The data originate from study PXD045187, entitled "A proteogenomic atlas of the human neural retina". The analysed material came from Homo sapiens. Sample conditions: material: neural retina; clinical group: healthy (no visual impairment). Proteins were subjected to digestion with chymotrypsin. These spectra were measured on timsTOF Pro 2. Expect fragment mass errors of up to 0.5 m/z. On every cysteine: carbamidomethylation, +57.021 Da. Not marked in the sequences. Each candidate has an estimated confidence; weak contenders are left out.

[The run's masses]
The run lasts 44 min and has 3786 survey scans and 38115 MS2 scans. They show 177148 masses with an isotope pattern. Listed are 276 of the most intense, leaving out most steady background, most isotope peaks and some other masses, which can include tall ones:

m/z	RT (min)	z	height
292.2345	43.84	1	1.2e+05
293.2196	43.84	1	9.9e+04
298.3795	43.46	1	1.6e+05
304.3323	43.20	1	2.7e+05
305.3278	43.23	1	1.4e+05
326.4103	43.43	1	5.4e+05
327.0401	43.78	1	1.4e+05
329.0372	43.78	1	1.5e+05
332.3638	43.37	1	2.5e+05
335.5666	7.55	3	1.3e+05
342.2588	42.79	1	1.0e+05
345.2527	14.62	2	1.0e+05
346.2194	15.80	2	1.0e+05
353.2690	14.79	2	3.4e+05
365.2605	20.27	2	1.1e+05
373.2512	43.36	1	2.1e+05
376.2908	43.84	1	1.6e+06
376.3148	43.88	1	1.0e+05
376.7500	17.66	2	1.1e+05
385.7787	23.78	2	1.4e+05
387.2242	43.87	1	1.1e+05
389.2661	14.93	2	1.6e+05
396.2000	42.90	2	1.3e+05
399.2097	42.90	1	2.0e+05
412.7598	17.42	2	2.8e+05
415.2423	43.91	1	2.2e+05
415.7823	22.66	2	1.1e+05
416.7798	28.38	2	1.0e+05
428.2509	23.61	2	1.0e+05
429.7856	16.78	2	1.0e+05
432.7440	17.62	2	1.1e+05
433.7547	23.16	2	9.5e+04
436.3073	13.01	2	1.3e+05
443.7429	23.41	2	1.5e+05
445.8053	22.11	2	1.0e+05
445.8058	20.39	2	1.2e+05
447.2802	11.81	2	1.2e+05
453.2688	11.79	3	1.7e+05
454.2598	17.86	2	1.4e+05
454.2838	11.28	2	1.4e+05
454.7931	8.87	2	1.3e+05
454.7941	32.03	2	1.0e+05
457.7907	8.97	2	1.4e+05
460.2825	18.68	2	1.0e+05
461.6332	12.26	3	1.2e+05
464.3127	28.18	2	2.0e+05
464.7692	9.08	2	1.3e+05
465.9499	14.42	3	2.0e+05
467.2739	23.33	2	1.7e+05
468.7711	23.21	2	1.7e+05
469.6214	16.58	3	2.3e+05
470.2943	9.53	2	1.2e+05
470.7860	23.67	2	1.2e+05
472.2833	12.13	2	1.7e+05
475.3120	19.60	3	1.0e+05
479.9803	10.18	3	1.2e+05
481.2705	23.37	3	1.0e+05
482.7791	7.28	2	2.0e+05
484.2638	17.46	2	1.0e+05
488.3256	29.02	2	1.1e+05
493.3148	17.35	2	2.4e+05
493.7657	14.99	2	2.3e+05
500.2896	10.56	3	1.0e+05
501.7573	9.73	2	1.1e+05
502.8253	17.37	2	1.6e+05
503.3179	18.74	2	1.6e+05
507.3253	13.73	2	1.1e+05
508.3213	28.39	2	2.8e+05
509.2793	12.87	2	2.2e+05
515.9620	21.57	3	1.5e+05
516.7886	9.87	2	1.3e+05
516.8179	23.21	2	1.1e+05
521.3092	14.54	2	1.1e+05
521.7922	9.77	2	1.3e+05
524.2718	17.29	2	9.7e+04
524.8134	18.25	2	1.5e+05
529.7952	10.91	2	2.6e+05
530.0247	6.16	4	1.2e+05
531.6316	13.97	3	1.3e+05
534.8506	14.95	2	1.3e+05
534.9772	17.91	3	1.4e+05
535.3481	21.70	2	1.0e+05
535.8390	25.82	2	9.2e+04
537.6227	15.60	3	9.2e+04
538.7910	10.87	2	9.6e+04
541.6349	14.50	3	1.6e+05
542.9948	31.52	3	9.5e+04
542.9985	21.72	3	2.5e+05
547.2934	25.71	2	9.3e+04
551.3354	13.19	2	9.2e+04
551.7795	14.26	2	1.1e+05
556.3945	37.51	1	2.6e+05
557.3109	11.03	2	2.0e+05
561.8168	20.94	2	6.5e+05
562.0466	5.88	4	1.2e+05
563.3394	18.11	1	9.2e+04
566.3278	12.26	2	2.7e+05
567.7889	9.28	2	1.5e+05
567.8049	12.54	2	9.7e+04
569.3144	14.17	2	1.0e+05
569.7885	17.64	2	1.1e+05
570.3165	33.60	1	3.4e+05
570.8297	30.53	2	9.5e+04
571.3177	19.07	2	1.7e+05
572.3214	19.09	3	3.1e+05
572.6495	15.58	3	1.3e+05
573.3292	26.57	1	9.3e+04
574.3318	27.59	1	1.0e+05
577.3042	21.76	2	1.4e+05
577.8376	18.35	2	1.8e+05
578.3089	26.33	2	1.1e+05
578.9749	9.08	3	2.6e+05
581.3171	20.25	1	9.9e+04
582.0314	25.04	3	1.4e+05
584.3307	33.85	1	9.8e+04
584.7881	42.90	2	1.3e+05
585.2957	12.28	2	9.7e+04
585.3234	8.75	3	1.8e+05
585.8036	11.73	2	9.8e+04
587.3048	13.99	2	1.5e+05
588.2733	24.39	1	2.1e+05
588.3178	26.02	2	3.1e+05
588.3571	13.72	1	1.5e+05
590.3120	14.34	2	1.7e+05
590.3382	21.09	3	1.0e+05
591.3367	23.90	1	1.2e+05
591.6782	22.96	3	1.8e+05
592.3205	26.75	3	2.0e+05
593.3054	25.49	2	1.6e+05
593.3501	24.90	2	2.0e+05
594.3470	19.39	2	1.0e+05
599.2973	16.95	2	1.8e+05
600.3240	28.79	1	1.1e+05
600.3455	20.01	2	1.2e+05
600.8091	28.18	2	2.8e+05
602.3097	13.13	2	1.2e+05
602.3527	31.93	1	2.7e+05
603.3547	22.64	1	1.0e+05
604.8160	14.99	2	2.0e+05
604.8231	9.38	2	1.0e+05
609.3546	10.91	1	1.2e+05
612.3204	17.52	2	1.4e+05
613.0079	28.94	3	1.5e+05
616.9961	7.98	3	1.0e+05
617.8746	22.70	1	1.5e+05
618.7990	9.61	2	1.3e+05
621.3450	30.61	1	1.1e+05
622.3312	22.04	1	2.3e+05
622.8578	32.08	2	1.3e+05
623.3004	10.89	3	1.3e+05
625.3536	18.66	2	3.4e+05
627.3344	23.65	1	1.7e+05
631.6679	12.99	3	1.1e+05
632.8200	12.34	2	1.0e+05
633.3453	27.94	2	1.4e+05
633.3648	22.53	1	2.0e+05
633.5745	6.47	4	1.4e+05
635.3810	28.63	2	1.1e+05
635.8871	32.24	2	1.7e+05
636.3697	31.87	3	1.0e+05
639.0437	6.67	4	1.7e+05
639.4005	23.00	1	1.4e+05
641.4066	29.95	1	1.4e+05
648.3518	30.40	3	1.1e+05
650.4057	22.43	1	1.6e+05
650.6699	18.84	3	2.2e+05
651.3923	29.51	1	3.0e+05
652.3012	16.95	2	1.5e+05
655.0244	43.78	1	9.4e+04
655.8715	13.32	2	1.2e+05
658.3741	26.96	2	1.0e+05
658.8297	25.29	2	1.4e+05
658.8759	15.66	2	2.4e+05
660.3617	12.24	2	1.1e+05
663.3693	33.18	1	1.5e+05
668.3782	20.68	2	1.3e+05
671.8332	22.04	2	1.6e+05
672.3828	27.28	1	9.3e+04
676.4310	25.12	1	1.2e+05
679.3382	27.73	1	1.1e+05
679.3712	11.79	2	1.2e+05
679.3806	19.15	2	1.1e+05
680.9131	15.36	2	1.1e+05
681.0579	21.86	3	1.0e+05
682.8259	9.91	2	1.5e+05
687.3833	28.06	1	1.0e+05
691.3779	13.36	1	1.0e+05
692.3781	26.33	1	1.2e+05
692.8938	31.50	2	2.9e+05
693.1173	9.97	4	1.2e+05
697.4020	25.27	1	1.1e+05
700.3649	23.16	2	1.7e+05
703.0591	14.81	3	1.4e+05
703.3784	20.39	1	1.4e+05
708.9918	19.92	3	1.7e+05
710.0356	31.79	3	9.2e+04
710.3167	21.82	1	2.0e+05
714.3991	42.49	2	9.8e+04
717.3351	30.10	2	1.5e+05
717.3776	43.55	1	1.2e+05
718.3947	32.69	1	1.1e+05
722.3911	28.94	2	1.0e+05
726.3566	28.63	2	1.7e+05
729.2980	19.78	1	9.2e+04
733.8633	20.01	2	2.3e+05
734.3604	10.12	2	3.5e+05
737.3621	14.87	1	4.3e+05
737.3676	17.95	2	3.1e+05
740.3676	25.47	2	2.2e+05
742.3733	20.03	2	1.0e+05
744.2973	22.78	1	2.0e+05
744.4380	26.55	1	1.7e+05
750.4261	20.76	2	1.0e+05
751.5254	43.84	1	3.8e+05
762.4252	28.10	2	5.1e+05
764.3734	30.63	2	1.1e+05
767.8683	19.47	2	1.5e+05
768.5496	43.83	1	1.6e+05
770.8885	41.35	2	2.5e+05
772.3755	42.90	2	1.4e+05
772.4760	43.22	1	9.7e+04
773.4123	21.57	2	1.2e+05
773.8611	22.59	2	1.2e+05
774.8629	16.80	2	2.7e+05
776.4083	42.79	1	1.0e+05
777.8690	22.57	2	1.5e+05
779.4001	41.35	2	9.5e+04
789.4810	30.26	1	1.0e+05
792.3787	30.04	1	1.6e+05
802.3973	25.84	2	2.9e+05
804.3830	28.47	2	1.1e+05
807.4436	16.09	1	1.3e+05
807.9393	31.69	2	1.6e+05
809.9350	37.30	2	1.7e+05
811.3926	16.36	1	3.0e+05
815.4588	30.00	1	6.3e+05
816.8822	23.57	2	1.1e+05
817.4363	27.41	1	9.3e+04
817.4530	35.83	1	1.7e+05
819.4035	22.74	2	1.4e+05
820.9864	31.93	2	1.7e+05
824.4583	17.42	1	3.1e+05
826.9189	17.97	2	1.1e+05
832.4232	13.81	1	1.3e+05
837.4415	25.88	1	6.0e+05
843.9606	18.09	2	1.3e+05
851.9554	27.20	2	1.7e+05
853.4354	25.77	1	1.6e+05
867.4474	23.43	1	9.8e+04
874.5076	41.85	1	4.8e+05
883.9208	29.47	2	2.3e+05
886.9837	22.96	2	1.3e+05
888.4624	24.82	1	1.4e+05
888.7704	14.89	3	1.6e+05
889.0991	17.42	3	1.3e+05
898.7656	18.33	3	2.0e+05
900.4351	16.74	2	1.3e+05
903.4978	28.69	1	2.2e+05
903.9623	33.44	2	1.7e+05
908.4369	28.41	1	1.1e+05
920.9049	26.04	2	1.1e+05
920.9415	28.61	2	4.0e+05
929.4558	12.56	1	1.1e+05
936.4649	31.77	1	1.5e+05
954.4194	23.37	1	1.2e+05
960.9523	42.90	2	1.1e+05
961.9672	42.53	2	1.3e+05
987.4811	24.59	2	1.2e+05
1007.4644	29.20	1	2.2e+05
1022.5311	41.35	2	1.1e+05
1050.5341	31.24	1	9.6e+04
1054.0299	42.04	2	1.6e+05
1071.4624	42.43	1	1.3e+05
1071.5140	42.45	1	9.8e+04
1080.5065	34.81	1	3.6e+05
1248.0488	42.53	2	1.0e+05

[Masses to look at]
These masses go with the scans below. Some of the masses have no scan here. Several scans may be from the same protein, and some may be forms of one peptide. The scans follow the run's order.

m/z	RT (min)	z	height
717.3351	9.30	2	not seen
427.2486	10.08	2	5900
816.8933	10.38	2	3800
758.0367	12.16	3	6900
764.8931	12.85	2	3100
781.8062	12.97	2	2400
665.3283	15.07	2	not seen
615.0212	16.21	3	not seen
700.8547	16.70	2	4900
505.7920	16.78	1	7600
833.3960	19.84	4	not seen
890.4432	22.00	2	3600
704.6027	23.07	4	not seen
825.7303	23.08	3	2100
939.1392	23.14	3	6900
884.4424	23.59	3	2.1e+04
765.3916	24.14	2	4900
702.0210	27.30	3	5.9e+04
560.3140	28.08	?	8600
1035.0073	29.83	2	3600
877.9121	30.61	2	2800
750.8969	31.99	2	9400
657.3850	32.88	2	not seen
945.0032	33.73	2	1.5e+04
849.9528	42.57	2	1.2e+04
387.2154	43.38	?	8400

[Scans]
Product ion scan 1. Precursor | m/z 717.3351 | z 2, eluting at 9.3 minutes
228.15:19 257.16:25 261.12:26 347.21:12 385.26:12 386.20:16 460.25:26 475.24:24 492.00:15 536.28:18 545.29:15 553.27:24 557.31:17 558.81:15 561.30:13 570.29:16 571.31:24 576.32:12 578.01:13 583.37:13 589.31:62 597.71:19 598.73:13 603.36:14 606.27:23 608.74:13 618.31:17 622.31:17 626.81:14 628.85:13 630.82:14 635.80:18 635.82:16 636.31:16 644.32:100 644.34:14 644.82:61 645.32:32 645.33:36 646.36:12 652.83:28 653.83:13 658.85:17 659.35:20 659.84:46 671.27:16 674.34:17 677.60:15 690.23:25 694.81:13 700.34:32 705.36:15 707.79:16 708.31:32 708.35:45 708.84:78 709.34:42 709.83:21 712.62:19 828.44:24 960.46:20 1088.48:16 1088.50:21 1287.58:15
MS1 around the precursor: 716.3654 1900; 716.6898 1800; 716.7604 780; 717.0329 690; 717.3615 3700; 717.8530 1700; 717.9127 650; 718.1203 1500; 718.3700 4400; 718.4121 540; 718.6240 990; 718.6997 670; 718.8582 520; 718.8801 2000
Identified fragments: 475.24 = y4, 606.27 = y5, 659.84 = y11^2, 571.31 = b5, 700.34 = b6, 828.44 = b7, 1088.50 = b9, 1287.58 = b11, 644.32 = b11^2, 257.16 = y2-18, 553.27 = b5-18, 708.35 = prec-18^2
Peptide: DAVEREKMEAQQ
P(correct): 99%
Could also be: -

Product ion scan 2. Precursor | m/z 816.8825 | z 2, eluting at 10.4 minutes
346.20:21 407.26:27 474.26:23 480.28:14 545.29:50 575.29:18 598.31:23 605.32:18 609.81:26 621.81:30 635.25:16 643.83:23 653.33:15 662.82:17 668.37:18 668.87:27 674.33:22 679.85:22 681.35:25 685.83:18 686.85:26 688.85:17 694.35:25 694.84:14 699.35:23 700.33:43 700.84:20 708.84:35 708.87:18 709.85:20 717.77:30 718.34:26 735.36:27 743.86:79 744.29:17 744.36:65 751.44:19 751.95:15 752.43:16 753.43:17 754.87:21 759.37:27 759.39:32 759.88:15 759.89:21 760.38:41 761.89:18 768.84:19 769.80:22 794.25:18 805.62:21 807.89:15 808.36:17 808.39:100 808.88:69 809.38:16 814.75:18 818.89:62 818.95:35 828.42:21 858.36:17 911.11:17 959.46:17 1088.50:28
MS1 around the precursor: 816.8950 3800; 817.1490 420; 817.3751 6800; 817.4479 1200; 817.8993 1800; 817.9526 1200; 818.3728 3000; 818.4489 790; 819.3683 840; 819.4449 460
Relative to scan 1, this peptide measures about 199.09 Da heavier. Recurring here: that scan's b6, b7 and b9. Shifted by that mass, divided by the ion's charge: that scan's b11^2 to 743.86 (b13^2 here), y4 to 674.33 (y6 here), y11^2 to 759.39 (y13^2 here).
Identified fragments: 346.20 = y3, 474.26 = y4, 545.29 = y5, 674.33 = y6, 759.39 = y13^2, 700.33 = b6, 828.42 = b7, 959.46 = b8, 1088.50 = b9, 743.86 = b13^2, 807.89 = prec-18^2
Peptide: DAVEREKMEAQQAQ
P(correct): 99%
Could also be: -

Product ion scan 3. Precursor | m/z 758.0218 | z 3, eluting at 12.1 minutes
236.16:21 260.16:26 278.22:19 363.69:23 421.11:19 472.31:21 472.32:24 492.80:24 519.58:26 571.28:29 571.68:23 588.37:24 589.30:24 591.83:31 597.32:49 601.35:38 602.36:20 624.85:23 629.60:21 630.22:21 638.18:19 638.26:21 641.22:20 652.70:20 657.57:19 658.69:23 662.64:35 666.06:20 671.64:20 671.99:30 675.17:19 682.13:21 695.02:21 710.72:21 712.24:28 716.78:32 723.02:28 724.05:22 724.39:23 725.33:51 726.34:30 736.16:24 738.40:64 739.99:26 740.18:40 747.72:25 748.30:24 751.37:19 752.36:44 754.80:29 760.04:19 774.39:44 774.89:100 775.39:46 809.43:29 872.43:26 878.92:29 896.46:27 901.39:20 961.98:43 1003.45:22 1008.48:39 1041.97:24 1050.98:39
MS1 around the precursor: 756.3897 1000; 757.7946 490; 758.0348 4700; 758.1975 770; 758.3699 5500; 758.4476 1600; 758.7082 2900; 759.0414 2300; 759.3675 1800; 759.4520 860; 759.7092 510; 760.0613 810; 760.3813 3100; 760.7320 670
Identified fragments: 472.32 = y4, 601.35 = y5, 738.40 = y6, 809.43 = y7, 896.46 = y8, 597.32 = y11^2, 774.39 = y14^2, 878.92 = y16^2, 1050.98 = y19^2, 260.16 = b3, 725.33 = b7, 1008.48 = y9-17, 571.28 = b6-17, 588.37 = b6 or y11-18^2, 752.36 = prec-18^3, 602.36 = y5 M+1, 726.34 = b7 M+1
Peptide: TASEQAHPQEPAESAHEPRLS
P(correct): 99%
Could also be: -

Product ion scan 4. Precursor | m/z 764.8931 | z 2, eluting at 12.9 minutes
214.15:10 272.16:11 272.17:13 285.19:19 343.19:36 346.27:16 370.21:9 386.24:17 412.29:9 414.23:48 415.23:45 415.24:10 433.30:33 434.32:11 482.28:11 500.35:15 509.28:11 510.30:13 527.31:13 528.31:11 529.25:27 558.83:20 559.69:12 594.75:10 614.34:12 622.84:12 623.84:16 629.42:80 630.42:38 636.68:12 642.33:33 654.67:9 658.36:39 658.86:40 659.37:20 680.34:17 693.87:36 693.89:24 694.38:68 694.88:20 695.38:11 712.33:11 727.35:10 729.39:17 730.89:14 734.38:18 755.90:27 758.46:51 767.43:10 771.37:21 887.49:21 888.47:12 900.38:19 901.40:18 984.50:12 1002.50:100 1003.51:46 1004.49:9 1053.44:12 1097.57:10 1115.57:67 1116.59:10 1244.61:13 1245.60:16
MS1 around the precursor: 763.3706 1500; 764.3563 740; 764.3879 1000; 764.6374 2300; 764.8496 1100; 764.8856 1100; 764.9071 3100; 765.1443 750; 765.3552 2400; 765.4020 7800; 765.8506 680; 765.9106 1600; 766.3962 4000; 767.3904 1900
Identified fragments: 346.27 = y3, 433.30 = y4, 629.42 = y6, 758.46 = y7, 887.49 = y8, 1002.50 = y9, 1115.57 = y10, 1244.61 = y11, 622.84 = y11^2, 658.36 = y12^2, 693.87 = y13^2, 729.39 = y14^2, 214.15 = b3, 285.19 = b4, 414.23 = b5, 527.31 = b6, 642.33 = b7, 771.37 = b8, 900.38 = b9, 984.50 = y9-18, 1097.57 = y10-18, 509.28 = b6-18, 386.24 = a5, 755.90 = prec-18^2, 434.32 = y4 M+1, 630.42 = y6 M+1, 888.47 = y8 M+1, 1003.51 = y9 M+1, 1116.59 = y10 M+1
Peptide: AAAAEIDEEPVSKAK
P(correct): 99%
Could also be: -

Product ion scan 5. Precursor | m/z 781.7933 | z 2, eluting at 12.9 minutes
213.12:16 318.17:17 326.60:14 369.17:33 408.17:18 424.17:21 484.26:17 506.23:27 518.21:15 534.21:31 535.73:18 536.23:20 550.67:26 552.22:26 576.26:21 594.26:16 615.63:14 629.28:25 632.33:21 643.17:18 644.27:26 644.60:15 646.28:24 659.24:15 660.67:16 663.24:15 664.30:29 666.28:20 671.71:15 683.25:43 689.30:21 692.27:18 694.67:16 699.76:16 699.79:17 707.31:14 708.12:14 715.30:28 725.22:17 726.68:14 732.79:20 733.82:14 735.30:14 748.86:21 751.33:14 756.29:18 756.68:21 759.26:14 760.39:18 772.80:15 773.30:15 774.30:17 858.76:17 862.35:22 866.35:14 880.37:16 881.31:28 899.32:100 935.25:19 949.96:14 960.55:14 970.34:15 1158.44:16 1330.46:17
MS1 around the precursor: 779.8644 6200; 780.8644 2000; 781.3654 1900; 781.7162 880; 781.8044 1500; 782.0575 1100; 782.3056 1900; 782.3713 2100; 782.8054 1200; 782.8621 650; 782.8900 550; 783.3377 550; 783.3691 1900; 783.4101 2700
Identified fragments: 408.17 = y3, 536.23 = y4, 683.25 = y5, 899.32 = y7, 970.34 = y8, 1158.44 = y10, 664.30 = b7, 751.33 = b8, 880.37 = b9, 518.21 = y4-18, 666.28 = y5-17, 881.31 = y7-18, 646.28 = b7-18, 862.35 = b9-18, 772.80 = prec-18^2
Peptide: SSTESTASEM(+15.99)QEEM
P(correct): 70%
Could also be: SSTESTASEMQEEM(+15.99) (confidence 30%)
The doubt is over which residue is modified.

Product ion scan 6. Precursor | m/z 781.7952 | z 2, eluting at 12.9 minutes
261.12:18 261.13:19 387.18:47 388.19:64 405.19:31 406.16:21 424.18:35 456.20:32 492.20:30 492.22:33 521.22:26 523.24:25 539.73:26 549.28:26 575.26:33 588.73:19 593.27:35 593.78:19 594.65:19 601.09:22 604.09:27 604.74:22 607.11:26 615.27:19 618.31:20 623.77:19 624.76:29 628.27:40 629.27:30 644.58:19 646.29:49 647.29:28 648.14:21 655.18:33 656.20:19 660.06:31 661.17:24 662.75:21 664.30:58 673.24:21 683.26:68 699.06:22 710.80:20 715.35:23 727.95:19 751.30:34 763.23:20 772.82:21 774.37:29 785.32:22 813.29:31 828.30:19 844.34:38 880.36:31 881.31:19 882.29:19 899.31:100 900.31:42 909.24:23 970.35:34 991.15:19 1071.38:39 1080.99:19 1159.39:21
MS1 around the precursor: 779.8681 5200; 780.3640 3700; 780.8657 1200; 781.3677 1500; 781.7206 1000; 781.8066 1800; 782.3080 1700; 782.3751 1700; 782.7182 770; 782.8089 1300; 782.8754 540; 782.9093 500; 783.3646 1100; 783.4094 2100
Identified fragments: 683.26 = y5, 899.31 = y7, 970.35 = y8, 1071.38 = y9, 405.19 = b4, 492.22 = b5, 593.27 = b6, 664.30 = b7, 751.30 = b8, 880.36 = b9, 261.13 = y2-18, 882.29 = y7-17, 387.18 = b4-18, 575.26 = b6-18, 646.29 = b7-18, 772.82 = prec-18^2, 647.29 = b7-18 M+1, 900.31 = y7 M+1
Peptide: SSTESTASEM(+15.99)QEEM
P(correct): 80%
Could also be: SSTESTASEMQEEM(+15.99) (confidence 10%)
The doubt is over which residue is modified.

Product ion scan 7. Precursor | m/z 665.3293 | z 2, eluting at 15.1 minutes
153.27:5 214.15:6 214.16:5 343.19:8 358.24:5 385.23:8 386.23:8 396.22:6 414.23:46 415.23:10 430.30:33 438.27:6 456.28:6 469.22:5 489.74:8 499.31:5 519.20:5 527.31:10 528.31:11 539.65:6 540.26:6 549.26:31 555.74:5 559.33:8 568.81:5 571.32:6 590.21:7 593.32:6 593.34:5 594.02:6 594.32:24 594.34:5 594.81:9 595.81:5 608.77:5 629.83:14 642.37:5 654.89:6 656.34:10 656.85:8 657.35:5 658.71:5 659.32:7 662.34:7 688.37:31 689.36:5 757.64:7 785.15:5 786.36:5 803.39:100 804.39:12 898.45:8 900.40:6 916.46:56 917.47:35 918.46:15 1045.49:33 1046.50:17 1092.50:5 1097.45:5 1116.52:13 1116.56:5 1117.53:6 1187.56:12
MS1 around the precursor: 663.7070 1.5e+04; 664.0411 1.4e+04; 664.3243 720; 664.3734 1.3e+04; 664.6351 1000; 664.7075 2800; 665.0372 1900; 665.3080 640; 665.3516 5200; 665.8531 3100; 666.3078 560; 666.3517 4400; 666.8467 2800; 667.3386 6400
Relative to scan 4, the neutral mass is about 199.13 Da lighter. Shared peaks include that scan's b3, b5, b6, b7 and b9. Shifted by that mass: scan 4's y6 to 430.30 (y4 here), y7 to 559.33 (y5 here), y8 to 688.37 (y6 here), y9 to 803.39 (y7 here), y10 to 916.46 (y8 here).
Identified fragments: 430.30 = y4, 559.33 = y5, 688.37 = y6, 803.39 = y7, 916.46 = y8, 1045.49 = y9, 1116.52 = y10, 1187.56 = y11, 594.32 = y11^2, 629.83 = y12^2, 214.15 = b3, 414.23 = b5, 527.31 = b6, 642.37 = b7, 900.40 = b9, 786.36 = y7-17, 898.45 = y8-18, 396.22 = b5-18, 499.31 = a6, 656.34 = prec-18^2, 415.23 = b5 M+1, 689.36 = y6 M+1, 804.39 = y7 M+1, 917.47 = y8 M+1, 1046.50 = y9 M+1
Peptide: AAAAEIDEEPVSK
P(correct): 99%
Could also be: -

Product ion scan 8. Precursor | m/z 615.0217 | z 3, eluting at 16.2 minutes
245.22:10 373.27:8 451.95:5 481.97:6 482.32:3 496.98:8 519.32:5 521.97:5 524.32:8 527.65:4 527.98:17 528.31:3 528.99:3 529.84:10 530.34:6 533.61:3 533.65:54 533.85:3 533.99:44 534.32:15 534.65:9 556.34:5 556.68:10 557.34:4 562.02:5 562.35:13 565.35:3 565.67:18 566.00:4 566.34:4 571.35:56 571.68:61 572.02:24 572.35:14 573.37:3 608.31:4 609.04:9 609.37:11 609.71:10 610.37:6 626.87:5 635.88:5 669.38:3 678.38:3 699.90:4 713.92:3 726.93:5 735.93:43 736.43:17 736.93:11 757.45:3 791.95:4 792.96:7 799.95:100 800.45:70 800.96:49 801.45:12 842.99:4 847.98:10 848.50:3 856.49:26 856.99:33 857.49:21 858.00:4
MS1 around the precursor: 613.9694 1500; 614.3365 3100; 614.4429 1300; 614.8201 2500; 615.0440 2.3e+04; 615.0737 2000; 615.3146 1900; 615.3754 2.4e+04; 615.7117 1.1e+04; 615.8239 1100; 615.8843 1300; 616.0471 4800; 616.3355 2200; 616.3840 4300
Identified fragments: 245.22 = y2, 373.27 = y3, 521.97 = y9^2, 529.84 = b9^2, 635.88 = b11^2, 735.93 = b13^2, 799.95 = b14^2, 533.65 = b14^3, 856.49 = b15^2, 571.35 = b15^3, 556.34 = y5-17, 609.37 = prec-18^3
Peptide: TVKKDKTEKPDTVQLL
P(correct): 99%
Could also be: -

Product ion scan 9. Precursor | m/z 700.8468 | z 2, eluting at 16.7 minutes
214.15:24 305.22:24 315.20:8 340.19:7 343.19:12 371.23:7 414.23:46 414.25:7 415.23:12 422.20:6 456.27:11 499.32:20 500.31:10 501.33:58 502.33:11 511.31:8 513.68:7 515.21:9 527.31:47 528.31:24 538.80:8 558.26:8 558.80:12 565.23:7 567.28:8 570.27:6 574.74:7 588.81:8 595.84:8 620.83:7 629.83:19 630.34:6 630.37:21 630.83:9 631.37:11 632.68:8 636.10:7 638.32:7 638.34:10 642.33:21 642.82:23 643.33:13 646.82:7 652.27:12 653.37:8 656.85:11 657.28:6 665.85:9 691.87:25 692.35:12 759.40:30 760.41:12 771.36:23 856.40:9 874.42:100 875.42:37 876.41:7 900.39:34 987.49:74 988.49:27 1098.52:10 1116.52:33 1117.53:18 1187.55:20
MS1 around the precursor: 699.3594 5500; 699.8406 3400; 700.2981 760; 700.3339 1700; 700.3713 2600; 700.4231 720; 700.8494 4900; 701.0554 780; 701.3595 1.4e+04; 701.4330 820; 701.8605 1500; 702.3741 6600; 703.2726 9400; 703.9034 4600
Against scan 7, the neutral mass is about 71.04 Da heavier. Shared peaks include that scan's b3, b5, b6, b7 and b9. Shifted by that mass: that scan's y4 to 501.33 (y5 here), y5 to 630.37 (y6 here), y6 to 759.40 (y7 here), y7 to 874.42 (y8 here), y8 to 987.49 (y9 here).
Identified fragments: 305.22 = y3, 501.33 = y5, 630.37 = y6, 759.40 = y7, 874.42 = y8, 987.49 = y9, 1116.52 = y10, 558.80 = y10^2, 1187.55 = y11, 629.83 = y12^2, 214.15 = b3, 414.23 = b5, 527.31 = b6, 642.33 = b7, 771.36 = b8, 900.39 = b9, 371.23 = y7-18^2, 856.40 = y8-18, 1098.52 = y10-18, 620.83 = y12-18^2, 499.32 = a6, 691.87 = prec-18^2, 502.33 = y5 M+1, 760.41 = y7 M+1, 875.42 = y8 M+1, 988.49 = y9 M+1, 1117.53 = y10 M+1
Peptide: AAAAEIDEEPVSKA
P(correct): 99%
Could also be: -

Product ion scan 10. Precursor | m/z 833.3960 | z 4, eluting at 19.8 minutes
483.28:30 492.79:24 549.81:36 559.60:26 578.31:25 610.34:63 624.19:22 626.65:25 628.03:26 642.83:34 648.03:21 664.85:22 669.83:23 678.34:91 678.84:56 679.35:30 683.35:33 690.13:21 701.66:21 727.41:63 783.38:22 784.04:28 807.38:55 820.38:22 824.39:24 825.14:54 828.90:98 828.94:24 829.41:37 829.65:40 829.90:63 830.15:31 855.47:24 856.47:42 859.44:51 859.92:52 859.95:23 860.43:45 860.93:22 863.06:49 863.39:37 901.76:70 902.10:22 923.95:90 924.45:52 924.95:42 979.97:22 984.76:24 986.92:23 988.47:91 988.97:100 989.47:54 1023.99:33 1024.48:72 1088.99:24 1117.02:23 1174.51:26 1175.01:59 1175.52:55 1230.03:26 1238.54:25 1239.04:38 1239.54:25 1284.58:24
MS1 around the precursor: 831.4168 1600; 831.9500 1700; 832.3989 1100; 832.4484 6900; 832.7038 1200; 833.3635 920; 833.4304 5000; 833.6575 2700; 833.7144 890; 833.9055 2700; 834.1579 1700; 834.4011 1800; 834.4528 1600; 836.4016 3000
Identified fragments: 859.92 = y16^2, 923.95 = y17^2, 988.47 = y18^2, 1024.48 = y19^2, 683.35 = y19^3, 1088.99 = y20^2, 1117.02 = y21^2, 1175.01 = y22^2, 1239.04 = y23^2, 902.10 = y25^3, 727.41 = b7, 855.47 = b8, 549.81 = b10^2, 578.31 = b11^2, 1284.58 = b12, 642.83 = b12^2, 678.34 = b13^2, 807.38 = b15^2, 828.90 = prec-18^4
Peptide: EKGLAEVQQDGEAEEGATSDGEKKREGVTPW
P(correct): 90%
Could also be: -

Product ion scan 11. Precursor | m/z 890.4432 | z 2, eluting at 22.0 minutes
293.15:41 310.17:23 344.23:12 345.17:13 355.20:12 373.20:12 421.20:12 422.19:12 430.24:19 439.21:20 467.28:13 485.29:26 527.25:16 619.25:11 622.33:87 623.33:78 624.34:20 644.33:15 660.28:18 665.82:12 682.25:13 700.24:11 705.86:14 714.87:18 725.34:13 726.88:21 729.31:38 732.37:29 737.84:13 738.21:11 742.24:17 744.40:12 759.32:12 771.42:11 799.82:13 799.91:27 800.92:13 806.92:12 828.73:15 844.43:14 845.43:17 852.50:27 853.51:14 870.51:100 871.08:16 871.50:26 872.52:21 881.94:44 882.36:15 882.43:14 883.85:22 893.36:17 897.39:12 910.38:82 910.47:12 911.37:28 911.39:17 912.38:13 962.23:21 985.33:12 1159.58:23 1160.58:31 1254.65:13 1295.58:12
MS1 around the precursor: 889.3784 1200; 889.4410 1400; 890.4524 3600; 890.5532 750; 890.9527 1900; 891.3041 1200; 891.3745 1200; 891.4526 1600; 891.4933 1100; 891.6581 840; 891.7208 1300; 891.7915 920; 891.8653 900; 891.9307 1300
Identified fragments: 310.17 = y2, 439.21 = y3, 910.38 = y8, 1295.58 = y12, 485.29 = b5, 870.51 = b9, 1254.65 = b13, 293.15 = y2-17, 421.20 = y3-18, 893.36 = y8-17, 355.20 = b4-17, 467.28 = b5-18, 852.50 = b9-18, 344.23 = a4, 881.94 = prec-18^2
Peptide: AVNSIGKSLPSEASEQY
P(correct): 90%
Could also be: -

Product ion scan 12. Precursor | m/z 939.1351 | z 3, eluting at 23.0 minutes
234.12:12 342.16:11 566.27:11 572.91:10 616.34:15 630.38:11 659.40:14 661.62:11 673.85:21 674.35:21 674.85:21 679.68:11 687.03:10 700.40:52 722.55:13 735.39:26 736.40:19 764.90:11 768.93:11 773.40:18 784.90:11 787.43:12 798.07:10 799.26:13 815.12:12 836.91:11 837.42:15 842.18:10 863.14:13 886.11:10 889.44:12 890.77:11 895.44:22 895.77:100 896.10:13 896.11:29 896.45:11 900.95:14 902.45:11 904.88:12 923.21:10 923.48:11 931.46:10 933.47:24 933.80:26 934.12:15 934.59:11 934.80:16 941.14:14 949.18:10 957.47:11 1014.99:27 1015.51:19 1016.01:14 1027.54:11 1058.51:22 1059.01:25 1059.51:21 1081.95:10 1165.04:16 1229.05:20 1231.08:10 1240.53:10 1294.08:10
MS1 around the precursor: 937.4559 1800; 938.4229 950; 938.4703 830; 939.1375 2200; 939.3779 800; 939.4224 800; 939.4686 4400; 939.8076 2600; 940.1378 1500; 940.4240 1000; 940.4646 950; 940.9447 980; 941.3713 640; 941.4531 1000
Identified fragments: 700.40 = y6, 787.43 = y7, 1015.51 = y9, 687.03 = y13^2, 735.39 = y14^2, 886.11 = y17^2, 616.34 = b11^2, 673.85 = b12^2, 722.55 = b13^2, 836.91 = b15^2, 900.95 = b17^2, 1014.99 = b19^2, 1058.51 = b20^2, 895.77 = b25^3, 1027.54 = b9-18, 1165.04 = b22^2 or y22-18^2, 1229.05 = b23^2 or y23-18^2, 933.47 = prec-18^3
Peptide: VKLKETCVSGEDPTQGADLSPDEKVL
P(correct): 90%
Could also be: -

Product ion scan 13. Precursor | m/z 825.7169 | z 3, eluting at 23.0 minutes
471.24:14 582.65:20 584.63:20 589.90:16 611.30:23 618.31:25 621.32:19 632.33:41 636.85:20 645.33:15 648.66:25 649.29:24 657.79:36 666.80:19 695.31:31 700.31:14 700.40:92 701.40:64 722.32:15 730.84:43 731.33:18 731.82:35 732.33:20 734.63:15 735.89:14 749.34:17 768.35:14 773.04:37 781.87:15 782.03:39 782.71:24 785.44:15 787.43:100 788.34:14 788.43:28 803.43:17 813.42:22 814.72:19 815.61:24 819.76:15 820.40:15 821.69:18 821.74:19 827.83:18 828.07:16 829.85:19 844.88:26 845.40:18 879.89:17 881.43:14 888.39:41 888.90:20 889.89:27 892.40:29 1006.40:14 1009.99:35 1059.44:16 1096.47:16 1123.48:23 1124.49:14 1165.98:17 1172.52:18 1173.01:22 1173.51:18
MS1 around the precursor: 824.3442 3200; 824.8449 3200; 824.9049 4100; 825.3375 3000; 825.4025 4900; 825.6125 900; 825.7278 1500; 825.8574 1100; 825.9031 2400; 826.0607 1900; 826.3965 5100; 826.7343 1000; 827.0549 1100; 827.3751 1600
Compared with scan 12, the neutral mass is about 340.25 Da lighter. Shared peaks include scan 12's y6 and y7. Moved by the same mass, divided by the ion's charge: that scan's b15^2 to 666.80 (b12^2 here), b17^2 to 730.84 (b14^2 here), b19^2 to 844.88 (b16^2 here), b20^2 to 888.39 (b17^2 here), b25^3 to 782.03 (b22^3 here).
Identified fragments: 700.40 = y6, 787.43 = y7, 618.31 = b5, 1006.40 = b9, 666.80 = b12^2, 695.31 = b13^2, 730.84 = b14^2, 844.88 = b16^2, 888.39 = b17^2, 1172.52 = b22^2, 782.03 = b22^3, 471.24 = y4-17, 657.79 = b12-18^2, 1059.44 = b20^2 or y20^2
Peptide: KETCVSGEDPTQGADLSPDEKVL
P(correct): 99%
Could also be: -

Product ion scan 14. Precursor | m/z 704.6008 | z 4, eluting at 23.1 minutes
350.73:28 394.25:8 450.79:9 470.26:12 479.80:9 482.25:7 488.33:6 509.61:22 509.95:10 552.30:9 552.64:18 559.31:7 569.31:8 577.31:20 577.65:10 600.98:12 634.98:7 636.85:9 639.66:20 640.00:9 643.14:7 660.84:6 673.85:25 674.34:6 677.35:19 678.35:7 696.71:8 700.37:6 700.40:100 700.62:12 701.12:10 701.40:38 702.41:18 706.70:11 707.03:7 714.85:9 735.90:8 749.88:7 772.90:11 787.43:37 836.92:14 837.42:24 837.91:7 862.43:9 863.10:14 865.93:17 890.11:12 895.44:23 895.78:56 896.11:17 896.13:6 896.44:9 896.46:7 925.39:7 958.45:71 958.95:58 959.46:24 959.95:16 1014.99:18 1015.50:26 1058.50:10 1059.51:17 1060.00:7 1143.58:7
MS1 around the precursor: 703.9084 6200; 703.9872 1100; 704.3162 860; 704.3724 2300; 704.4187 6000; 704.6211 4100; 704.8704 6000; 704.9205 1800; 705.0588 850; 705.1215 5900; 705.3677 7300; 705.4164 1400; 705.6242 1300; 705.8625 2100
The same neutral mass as scan 12, at another charge and at about the same time. Shared peaks include that scan's b12^2, b15^2, b19^2, b20^2, b25^3, y6, y7 and y9.
Identified fragments: 488.33 = y4, 700.40 = y6, 787.43 = y7, 394.25 = y7^2, 450.79 = y8^2, 1015.50 = y9, 1143.58 = y11, 479.80 = b8^2, 673.85 = b12^2, 772.90 = b14^2, 836.92 = b15^2, 577.65 = b16^3, 958.95 = b18^2, 639.66 = b18^3, 1014.99 = b19^2, 1058.50 = b20^2, 895.78 = b25^3
Peptide: VKLKETCVSGEDPTQGADLSPDEKVL
P(correct): 99%
Could also be: -

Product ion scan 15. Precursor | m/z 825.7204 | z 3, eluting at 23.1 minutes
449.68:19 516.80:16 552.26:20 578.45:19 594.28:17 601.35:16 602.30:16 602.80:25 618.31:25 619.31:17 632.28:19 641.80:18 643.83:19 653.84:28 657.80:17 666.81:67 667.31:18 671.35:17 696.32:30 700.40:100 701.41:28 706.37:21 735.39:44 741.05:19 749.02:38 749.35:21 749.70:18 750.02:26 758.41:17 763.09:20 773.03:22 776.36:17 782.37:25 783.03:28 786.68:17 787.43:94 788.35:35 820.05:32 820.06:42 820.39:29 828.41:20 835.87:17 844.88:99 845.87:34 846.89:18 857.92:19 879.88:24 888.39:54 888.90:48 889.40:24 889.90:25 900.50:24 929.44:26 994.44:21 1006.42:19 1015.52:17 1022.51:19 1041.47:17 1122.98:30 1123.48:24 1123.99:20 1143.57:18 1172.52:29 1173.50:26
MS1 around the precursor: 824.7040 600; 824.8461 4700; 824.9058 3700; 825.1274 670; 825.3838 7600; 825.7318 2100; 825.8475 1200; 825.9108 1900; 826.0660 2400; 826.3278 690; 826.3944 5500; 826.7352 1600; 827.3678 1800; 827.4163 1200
The same precursor as scan 13 and at about the same time. Shared peaks include that scan's b5, b9, b12^2, b16^2, b17^2, b22^2, y6 and y7.
Identified fragments: 700.40 = y6, 787.43 = y7, 900.50 = y8, 1015.52 = y9, 1143.57 = y11, 735.39 = y14^2, 929.44 = y18^2, 618.31 = b5, 1006.42 = b9, 552.26 = b10^2, 602.80 = b11^2, 666.81 = b12^2, 844.88 = b16^2, 888.39 = b17^2, 994.44 = b19^2, 1122.98 = b21^2, 749.02 = b21^3, 1172.52 = b22^2, 820.06 = prec-18^3, 701.41 = y6 M+1
Peptide: KETCVSGEDPTQGADLSPDEKVL
P(correct): 99%
Could also be: -

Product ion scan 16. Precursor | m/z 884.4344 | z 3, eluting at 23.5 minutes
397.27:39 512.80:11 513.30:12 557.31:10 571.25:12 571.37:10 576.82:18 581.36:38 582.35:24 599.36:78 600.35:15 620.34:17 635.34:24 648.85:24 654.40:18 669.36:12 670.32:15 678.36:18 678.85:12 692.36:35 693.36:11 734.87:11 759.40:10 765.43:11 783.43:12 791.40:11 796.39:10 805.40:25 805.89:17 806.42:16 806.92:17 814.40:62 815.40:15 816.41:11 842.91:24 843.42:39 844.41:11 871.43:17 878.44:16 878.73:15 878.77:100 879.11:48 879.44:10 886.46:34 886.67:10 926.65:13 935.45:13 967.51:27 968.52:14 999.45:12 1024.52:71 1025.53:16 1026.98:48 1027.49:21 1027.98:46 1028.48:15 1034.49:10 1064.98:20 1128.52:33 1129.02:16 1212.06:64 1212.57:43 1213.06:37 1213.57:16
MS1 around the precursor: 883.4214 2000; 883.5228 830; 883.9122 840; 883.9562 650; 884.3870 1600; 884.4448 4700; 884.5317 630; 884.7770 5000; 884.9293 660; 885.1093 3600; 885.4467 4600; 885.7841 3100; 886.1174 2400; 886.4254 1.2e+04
Identified fragments: 397.27 = y4, 654.40 = y6, 967.51 = y9, 1024.52 = y10, 620.34 = y12^2, 648.85 = y13^2, 692.36 = y14^2, 1026.98 = y20^2, 599.36 = b5, 814.40 = b15^2, 842.91 = b16^2, 999.45 = b19^2, 1128.52 = b21^2, 1212.06 = b23^2, 581.36 = b5-18, 678.36 = b12^2 or b6-18, 765.43 = b7-18 or y7-18, 783.43 = y7 or b7, 878.77 = prec-18^3, 600.35 = b5 M+1, 968.52 = y9 M+1, 1025.53 = y10 M+1
Peptide: EKVELPSEEQVSGSQGPSEEKPAPL
P(correct): 99%
Could also be: -

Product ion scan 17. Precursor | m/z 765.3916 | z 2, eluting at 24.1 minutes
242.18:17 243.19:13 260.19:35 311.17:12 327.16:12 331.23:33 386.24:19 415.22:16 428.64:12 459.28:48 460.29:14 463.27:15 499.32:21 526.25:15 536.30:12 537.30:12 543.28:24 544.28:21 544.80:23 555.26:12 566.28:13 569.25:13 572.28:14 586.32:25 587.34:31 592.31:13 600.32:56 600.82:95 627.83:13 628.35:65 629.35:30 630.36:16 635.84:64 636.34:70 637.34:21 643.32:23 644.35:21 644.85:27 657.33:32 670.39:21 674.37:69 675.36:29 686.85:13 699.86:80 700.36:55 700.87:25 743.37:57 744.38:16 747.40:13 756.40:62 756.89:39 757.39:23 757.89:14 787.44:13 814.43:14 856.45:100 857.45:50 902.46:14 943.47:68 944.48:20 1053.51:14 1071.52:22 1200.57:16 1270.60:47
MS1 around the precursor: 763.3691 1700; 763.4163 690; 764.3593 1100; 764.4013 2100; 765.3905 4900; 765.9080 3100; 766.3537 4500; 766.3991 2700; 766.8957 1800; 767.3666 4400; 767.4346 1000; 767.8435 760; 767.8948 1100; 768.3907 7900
Identified fragments: 260.19 = y2, 331.23 = y3, 459.28 = y4, 587.34 = y5, 674.37 = y6, 787.44 = y7, 902.46 = y8, 386.24 = b4, 499.32 = b5, 628.35 = b6, 743.37 = b7, 856.45 = b8, 943.47 = b9, 1071.52 = b10, 536.30 = b10^2, 1270.60 = b12, 635.84 = b12^2, 699.86 = b13^2, 242.18 = y2-18, 569.25 = y5-18, 657.33 = y6-17, 1053.51 = b10-18, 600.32 = a6 or b11^2, 756.40 = prec-18^2, 460.29 = y4 M+1, 629.35 = b6 M+1, 675.36 = y6 M+1, 744.38 = b7 M+1, 857.45 = b8 M+1, 944.48 = b9 M+1
Peptide: GEAKIEDLSQQAQL
P(correct): 99%
Could also be: -

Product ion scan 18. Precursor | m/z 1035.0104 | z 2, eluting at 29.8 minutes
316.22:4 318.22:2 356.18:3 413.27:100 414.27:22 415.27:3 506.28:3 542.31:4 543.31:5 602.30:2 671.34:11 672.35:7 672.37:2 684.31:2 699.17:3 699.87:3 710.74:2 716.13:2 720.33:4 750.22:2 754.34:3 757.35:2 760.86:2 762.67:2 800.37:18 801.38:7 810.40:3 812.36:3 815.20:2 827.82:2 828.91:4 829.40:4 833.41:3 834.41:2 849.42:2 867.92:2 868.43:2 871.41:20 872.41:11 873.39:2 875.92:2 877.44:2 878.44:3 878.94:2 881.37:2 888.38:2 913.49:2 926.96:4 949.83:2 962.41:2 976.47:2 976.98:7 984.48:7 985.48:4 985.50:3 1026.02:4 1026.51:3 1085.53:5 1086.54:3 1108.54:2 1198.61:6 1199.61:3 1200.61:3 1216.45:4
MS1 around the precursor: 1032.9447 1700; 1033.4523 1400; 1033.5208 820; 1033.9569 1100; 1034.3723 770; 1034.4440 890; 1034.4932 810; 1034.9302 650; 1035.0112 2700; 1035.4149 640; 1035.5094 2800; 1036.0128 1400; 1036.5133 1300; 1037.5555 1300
Identified fragments: 316.22 = y3, 413.27 = y4, 542.31 = y5, 671.34 = y6, 800.37 = y7, 871.41 = y8, 1085.53 = b9, 1198.61 = b10, 829.40 = a7, 1026.02 = prec-18^2, 414.27 = y4 M+1, 801.38 = y7 M+1, 872.41 = y8 M+1, 1086.54 = b9 M+1, 1199.61 = b10 M+1
Peptide: TEEVLEREVIAEEEPPTV
P(correct): 90%
Could also be: -

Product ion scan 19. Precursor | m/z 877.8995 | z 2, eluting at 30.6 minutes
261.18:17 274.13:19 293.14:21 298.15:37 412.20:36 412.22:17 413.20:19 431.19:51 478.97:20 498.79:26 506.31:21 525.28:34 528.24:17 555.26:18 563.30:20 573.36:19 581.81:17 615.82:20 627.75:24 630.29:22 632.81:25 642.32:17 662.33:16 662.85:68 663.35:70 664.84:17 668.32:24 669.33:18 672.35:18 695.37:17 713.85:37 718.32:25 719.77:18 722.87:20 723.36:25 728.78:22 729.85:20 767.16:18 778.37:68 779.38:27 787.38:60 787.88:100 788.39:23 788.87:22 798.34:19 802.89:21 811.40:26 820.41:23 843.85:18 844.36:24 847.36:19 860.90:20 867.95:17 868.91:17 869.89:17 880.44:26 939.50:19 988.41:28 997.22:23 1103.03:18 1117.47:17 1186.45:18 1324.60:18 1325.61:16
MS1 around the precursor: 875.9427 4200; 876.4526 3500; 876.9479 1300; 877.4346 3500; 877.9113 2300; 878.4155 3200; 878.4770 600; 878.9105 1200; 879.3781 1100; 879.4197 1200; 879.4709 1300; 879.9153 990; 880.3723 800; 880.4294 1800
Identified fragments: 412.20 = y3, 525.28 = y4, 695.37 = y6, 1324.60 = y12, 662.85 = y12^2, 431.19 = b3, 528.24 = b4, 1117.47 = b10, 787.38 = b14^2, 293.14 = y2-18, 298.15 = b2-18
Peptide: EWDPPSHPNGILTEY
P(correct): 99%
Could also be: -

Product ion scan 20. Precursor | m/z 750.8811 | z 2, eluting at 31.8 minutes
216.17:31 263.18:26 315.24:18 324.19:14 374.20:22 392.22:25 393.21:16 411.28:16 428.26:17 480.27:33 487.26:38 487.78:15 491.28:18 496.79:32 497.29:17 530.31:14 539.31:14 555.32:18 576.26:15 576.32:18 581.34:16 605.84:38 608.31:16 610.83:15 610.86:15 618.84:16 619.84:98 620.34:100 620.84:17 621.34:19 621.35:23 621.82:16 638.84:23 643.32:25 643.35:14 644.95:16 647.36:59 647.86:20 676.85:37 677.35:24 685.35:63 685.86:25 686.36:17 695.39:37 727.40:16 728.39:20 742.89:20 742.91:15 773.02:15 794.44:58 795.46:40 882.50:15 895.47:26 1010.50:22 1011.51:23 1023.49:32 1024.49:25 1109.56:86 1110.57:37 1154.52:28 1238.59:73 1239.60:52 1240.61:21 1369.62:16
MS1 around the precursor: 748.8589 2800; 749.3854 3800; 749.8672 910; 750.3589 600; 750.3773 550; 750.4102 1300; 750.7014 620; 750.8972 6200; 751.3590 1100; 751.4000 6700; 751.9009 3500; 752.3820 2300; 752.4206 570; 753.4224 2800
Identified fragments: 263.18 = y2, 491.28 = y4, 620.34 = y5, 216.17 = b2, 539.31 = b5, 695.39 = b7, 794.44 = b8, 1010.50 = b10, 1109.56 = b11, 555.32 = b11^2, 1238.59 = b12, 619.84 = b12^2, 1369.62 = b13, 685.35 = b13^2, 374.20 = y3-18, 677.35 = b7-18, 392.22 = y3 or b4-18, 1110.57 = b11 M+1, 1239.60 = b12 M+1
Peptide: SKPPEGVVSEVEML
P(correct): 99%
Could also be: -

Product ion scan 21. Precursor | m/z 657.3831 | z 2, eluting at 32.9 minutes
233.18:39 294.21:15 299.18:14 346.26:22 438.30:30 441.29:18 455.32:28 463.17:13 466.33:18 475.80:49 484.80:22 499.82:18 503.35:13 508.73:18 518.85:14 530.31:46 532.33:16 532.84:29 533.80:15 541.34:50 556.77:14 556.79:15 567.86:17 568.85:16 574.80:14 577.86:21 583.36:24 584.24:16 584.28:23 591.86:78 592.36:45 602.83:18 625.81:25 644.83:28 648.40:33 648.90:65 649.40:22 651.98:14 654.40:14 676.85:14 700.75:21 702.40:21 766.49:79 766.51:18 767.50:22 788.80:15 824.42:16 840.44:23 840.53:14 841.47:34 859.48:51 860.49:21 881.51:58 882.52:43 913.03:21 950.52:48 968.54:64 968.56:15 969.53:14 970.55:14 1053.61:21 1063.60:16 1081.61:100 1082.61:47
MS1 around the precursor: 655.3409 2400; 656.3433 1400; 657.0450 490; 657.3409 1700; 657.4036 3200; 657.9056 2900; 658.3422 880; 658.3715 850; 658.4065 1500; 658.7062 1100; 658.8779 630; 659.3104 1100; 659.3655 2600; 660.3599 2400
Identified fragments: 233.18 = y2, 346.26 = y3, 859.48 = y8, 455.32 = b4, 766.49 = b7, 881.51 = b8, 968.54 = b9, 1081.61 = b10, 541.34 = b10^2, 591.86 = b11^2, 530.31 = y5-18, 438.30 = b4-17, 950.52 = b9-18, 1063.60 = b10-18, 1053.61 = a10, 648.40 = prec-18^2, 860.49 = y8 M+1, 1082.61 = b10 M+1
Peptide: KIVNPTLDSLTL
P(correct): 99%
Could also be: -

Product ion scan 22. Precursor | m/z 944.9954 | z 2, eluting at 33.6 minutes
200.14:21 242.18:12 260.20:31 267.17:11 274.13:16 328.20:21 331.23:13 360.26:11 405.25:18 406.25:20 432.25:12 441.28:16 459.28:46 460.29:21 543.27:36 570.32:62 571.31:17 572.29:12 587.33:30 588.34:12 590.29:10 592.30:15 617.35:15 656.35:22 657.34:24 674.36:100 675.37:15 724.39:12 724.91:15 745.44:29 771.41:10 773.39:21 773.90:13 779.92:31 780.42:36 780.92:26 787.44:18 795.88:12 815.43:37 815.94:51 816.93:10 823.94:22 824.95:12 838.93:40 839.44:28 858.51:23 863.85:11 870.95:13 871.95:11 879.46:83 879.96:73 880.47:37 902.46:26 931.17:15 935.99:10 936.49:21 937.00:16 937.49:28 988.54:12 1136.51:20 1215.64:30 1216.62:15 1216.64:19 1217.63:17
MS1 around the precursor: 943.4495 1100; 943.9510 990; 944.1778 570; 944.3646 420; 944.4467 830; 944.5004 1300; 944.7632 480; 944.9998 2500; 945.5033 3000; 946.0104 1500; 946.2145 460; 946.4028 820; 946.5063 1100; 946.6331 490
Against scan 17, this peptide measures about 359.21 Da heavier. The peaks in common include that scan's y2, y3, y4, y5, y6, y7 and y8. Moved by the same mass, divided by the ion's charge: that scan's b4 to 745.44 (b7 here), b5 to 858.51 (b8 here), b8 to 1215.64 (b11 here), b12^2 to 815.43 (b15^2 here).
Identified fragments: 260.20 = y2, 331.23 = y3, 459.28 = y4, 587.33 = y5, 674.36 = y6, 787.44 = y7, 902.46 = y8, 838.93 = y15^2, 360.26 = b3, 617.35 = b6, 745.44 = b7, 858.51 = b8, 1215.64 = b11, 779.92 = b14^2, 815.43 = b15^2, 242.18 = y2-18, 441.28 = y4-18, 570.32 = y5-17, 656.35 = y6-18, 657.34 = y6-17, 879.46 = b16^2 or y16-18^2, 935.99 = prec-18^2, 571.31 = y5-17 M+1, 588.34 = y5 M+1, 675.37 = y6 M+1, 1216.62 = b11 M+1
Peptide: IVFGEAKIEDLSQQAQL
P(correct): 90%
Could also be: -

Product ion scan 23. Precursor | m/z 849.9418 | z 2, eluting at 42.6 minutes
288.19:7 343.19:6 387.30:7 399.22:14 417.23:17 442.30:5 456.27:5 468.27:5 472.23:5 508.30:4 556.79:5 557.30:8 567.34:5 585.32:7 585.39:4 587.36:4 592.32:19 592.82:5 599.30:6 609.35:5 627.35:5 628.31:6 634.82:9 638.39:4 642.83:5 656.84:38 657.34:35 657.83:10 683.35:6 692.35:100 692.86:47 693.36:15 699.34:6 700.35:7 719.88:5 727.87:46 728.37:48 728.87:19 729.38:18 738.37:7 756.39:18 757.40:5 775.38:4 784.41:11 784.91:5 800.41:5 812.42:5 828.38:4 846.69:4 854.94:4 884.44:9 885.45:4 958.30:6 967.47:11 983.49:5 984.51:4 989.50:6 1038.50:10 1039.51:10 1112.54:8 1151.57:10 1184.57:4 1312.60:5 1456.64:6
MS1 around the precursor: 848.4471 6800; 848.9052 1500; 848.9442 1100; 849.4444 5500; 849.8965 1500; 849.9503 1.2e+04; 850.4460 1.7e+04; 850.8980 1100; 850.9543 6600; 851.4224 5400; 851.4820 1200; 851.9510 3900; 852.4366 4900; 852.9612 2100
Identified fragments: 387.30 = y4, 587.36 = y6, 288.19 = b3, 417.23 = b4, 627.35 = b6, 756.39 = b7, 884.44 = b8, 983.49 = b9, 1112.54 = b10, 1312.60 = b12, 399.22 = b4-18, 609.35 = b6-18, 738.37 = b7-18, 599.30 = a6, 728.37 = a7, 757.40 = b7 M+1, 885.45 = b8 M+1
Peptide: SVTEPLEQVEAEAALL
P(correct): 90%
Could also be: -

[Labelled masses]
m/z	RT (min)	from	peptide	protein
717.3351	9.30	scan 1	DAVEREKMEAQQ	AKAP12
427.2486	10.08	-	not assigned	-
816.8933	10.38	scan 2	DAVEREKMEAQQAQ	AKAP12
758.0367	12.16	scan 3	TASEQAHPQEPAESAHEPRLS	AKAP12
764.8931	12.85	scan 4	AAAAEIDEEPVSKAK	NACA
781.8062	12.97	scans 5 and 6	SSTESTASEM(+15.99)QEEM (site uncertain)	AKAP12
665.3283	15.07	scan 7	AAAAEIDEEPVSK	NACA
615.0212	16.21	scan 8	TVKKDKTEKPDTVQLL	AKAP12
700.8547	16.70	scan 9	AAAAEIDEEPVSKA	NACA
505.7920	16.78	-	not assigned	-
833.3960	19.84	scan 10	EKGLAEVQQDGEAEEGATSDGEKKREGVTPW	AKAP12
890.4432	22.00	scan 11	AVNSIGKSLPSEASEQY	NRCAM
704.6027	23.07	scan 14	VKLKETCVSGEDPTQGADLSPDEKVL	AKAP12
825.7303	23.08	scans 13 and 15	KETCVSGEDPTQGADLSPDEKVL	AKAP12
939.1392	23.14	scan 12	VKLKETCVSGEDPTQGADLSPDEKVL	AKAP12
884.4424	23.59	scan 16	EKVELPSEEQVSGSQGPSEEKPAPL	AKAP12
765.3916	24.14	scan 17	GEAKIEDLSQQAQL	NACA
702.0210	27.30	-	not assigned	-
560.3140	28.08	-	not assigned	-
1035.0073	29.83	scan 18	TEEVLEREVIAEEEPPTV	AKAP12
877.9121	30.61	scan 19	EWDPPSHPNGILTEY	NRCAM
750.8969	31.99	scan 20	SKPPEGVVSEVEML	AKAP12
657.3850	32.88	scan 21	KIVNPTLDSLTL	NRCAM
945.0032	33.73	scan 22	IVFGEAKIEDLSQQAQL	NACA
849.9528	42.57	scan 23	SVTEPLEQVEAEAALL	AKAP12
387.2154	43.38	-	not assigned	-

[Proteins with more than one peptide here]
- Scans 1, 2, 3, 5, 6, 8, 10, 12, 13, 14, 15, 16, 18, 20 and 23: 12 peptides of A-kinase anchor protein 12 (AKAP12, Q02952). These scans cover residues 184-199, 351-371, 375-399, 464-503, 580-610, 644-657, 853-866 and 917-950 of its 1782 residues.
- Scans 4, 7, 9, 17 and 22: 5 peptides of Nascent polypeptide-associated complex subunit alpha, muscle-specific form (NACA, E9PAV3). These scans cover residues 1917-1931 and 1984-2000 of its 2078 residues.
- Scans 11, 19 and 21: 3 peptides of Neuronal cell adhesion molecule (NRCAM, Q92823). These scans cover residues 723-739 and 959-985 of its 1304 residues.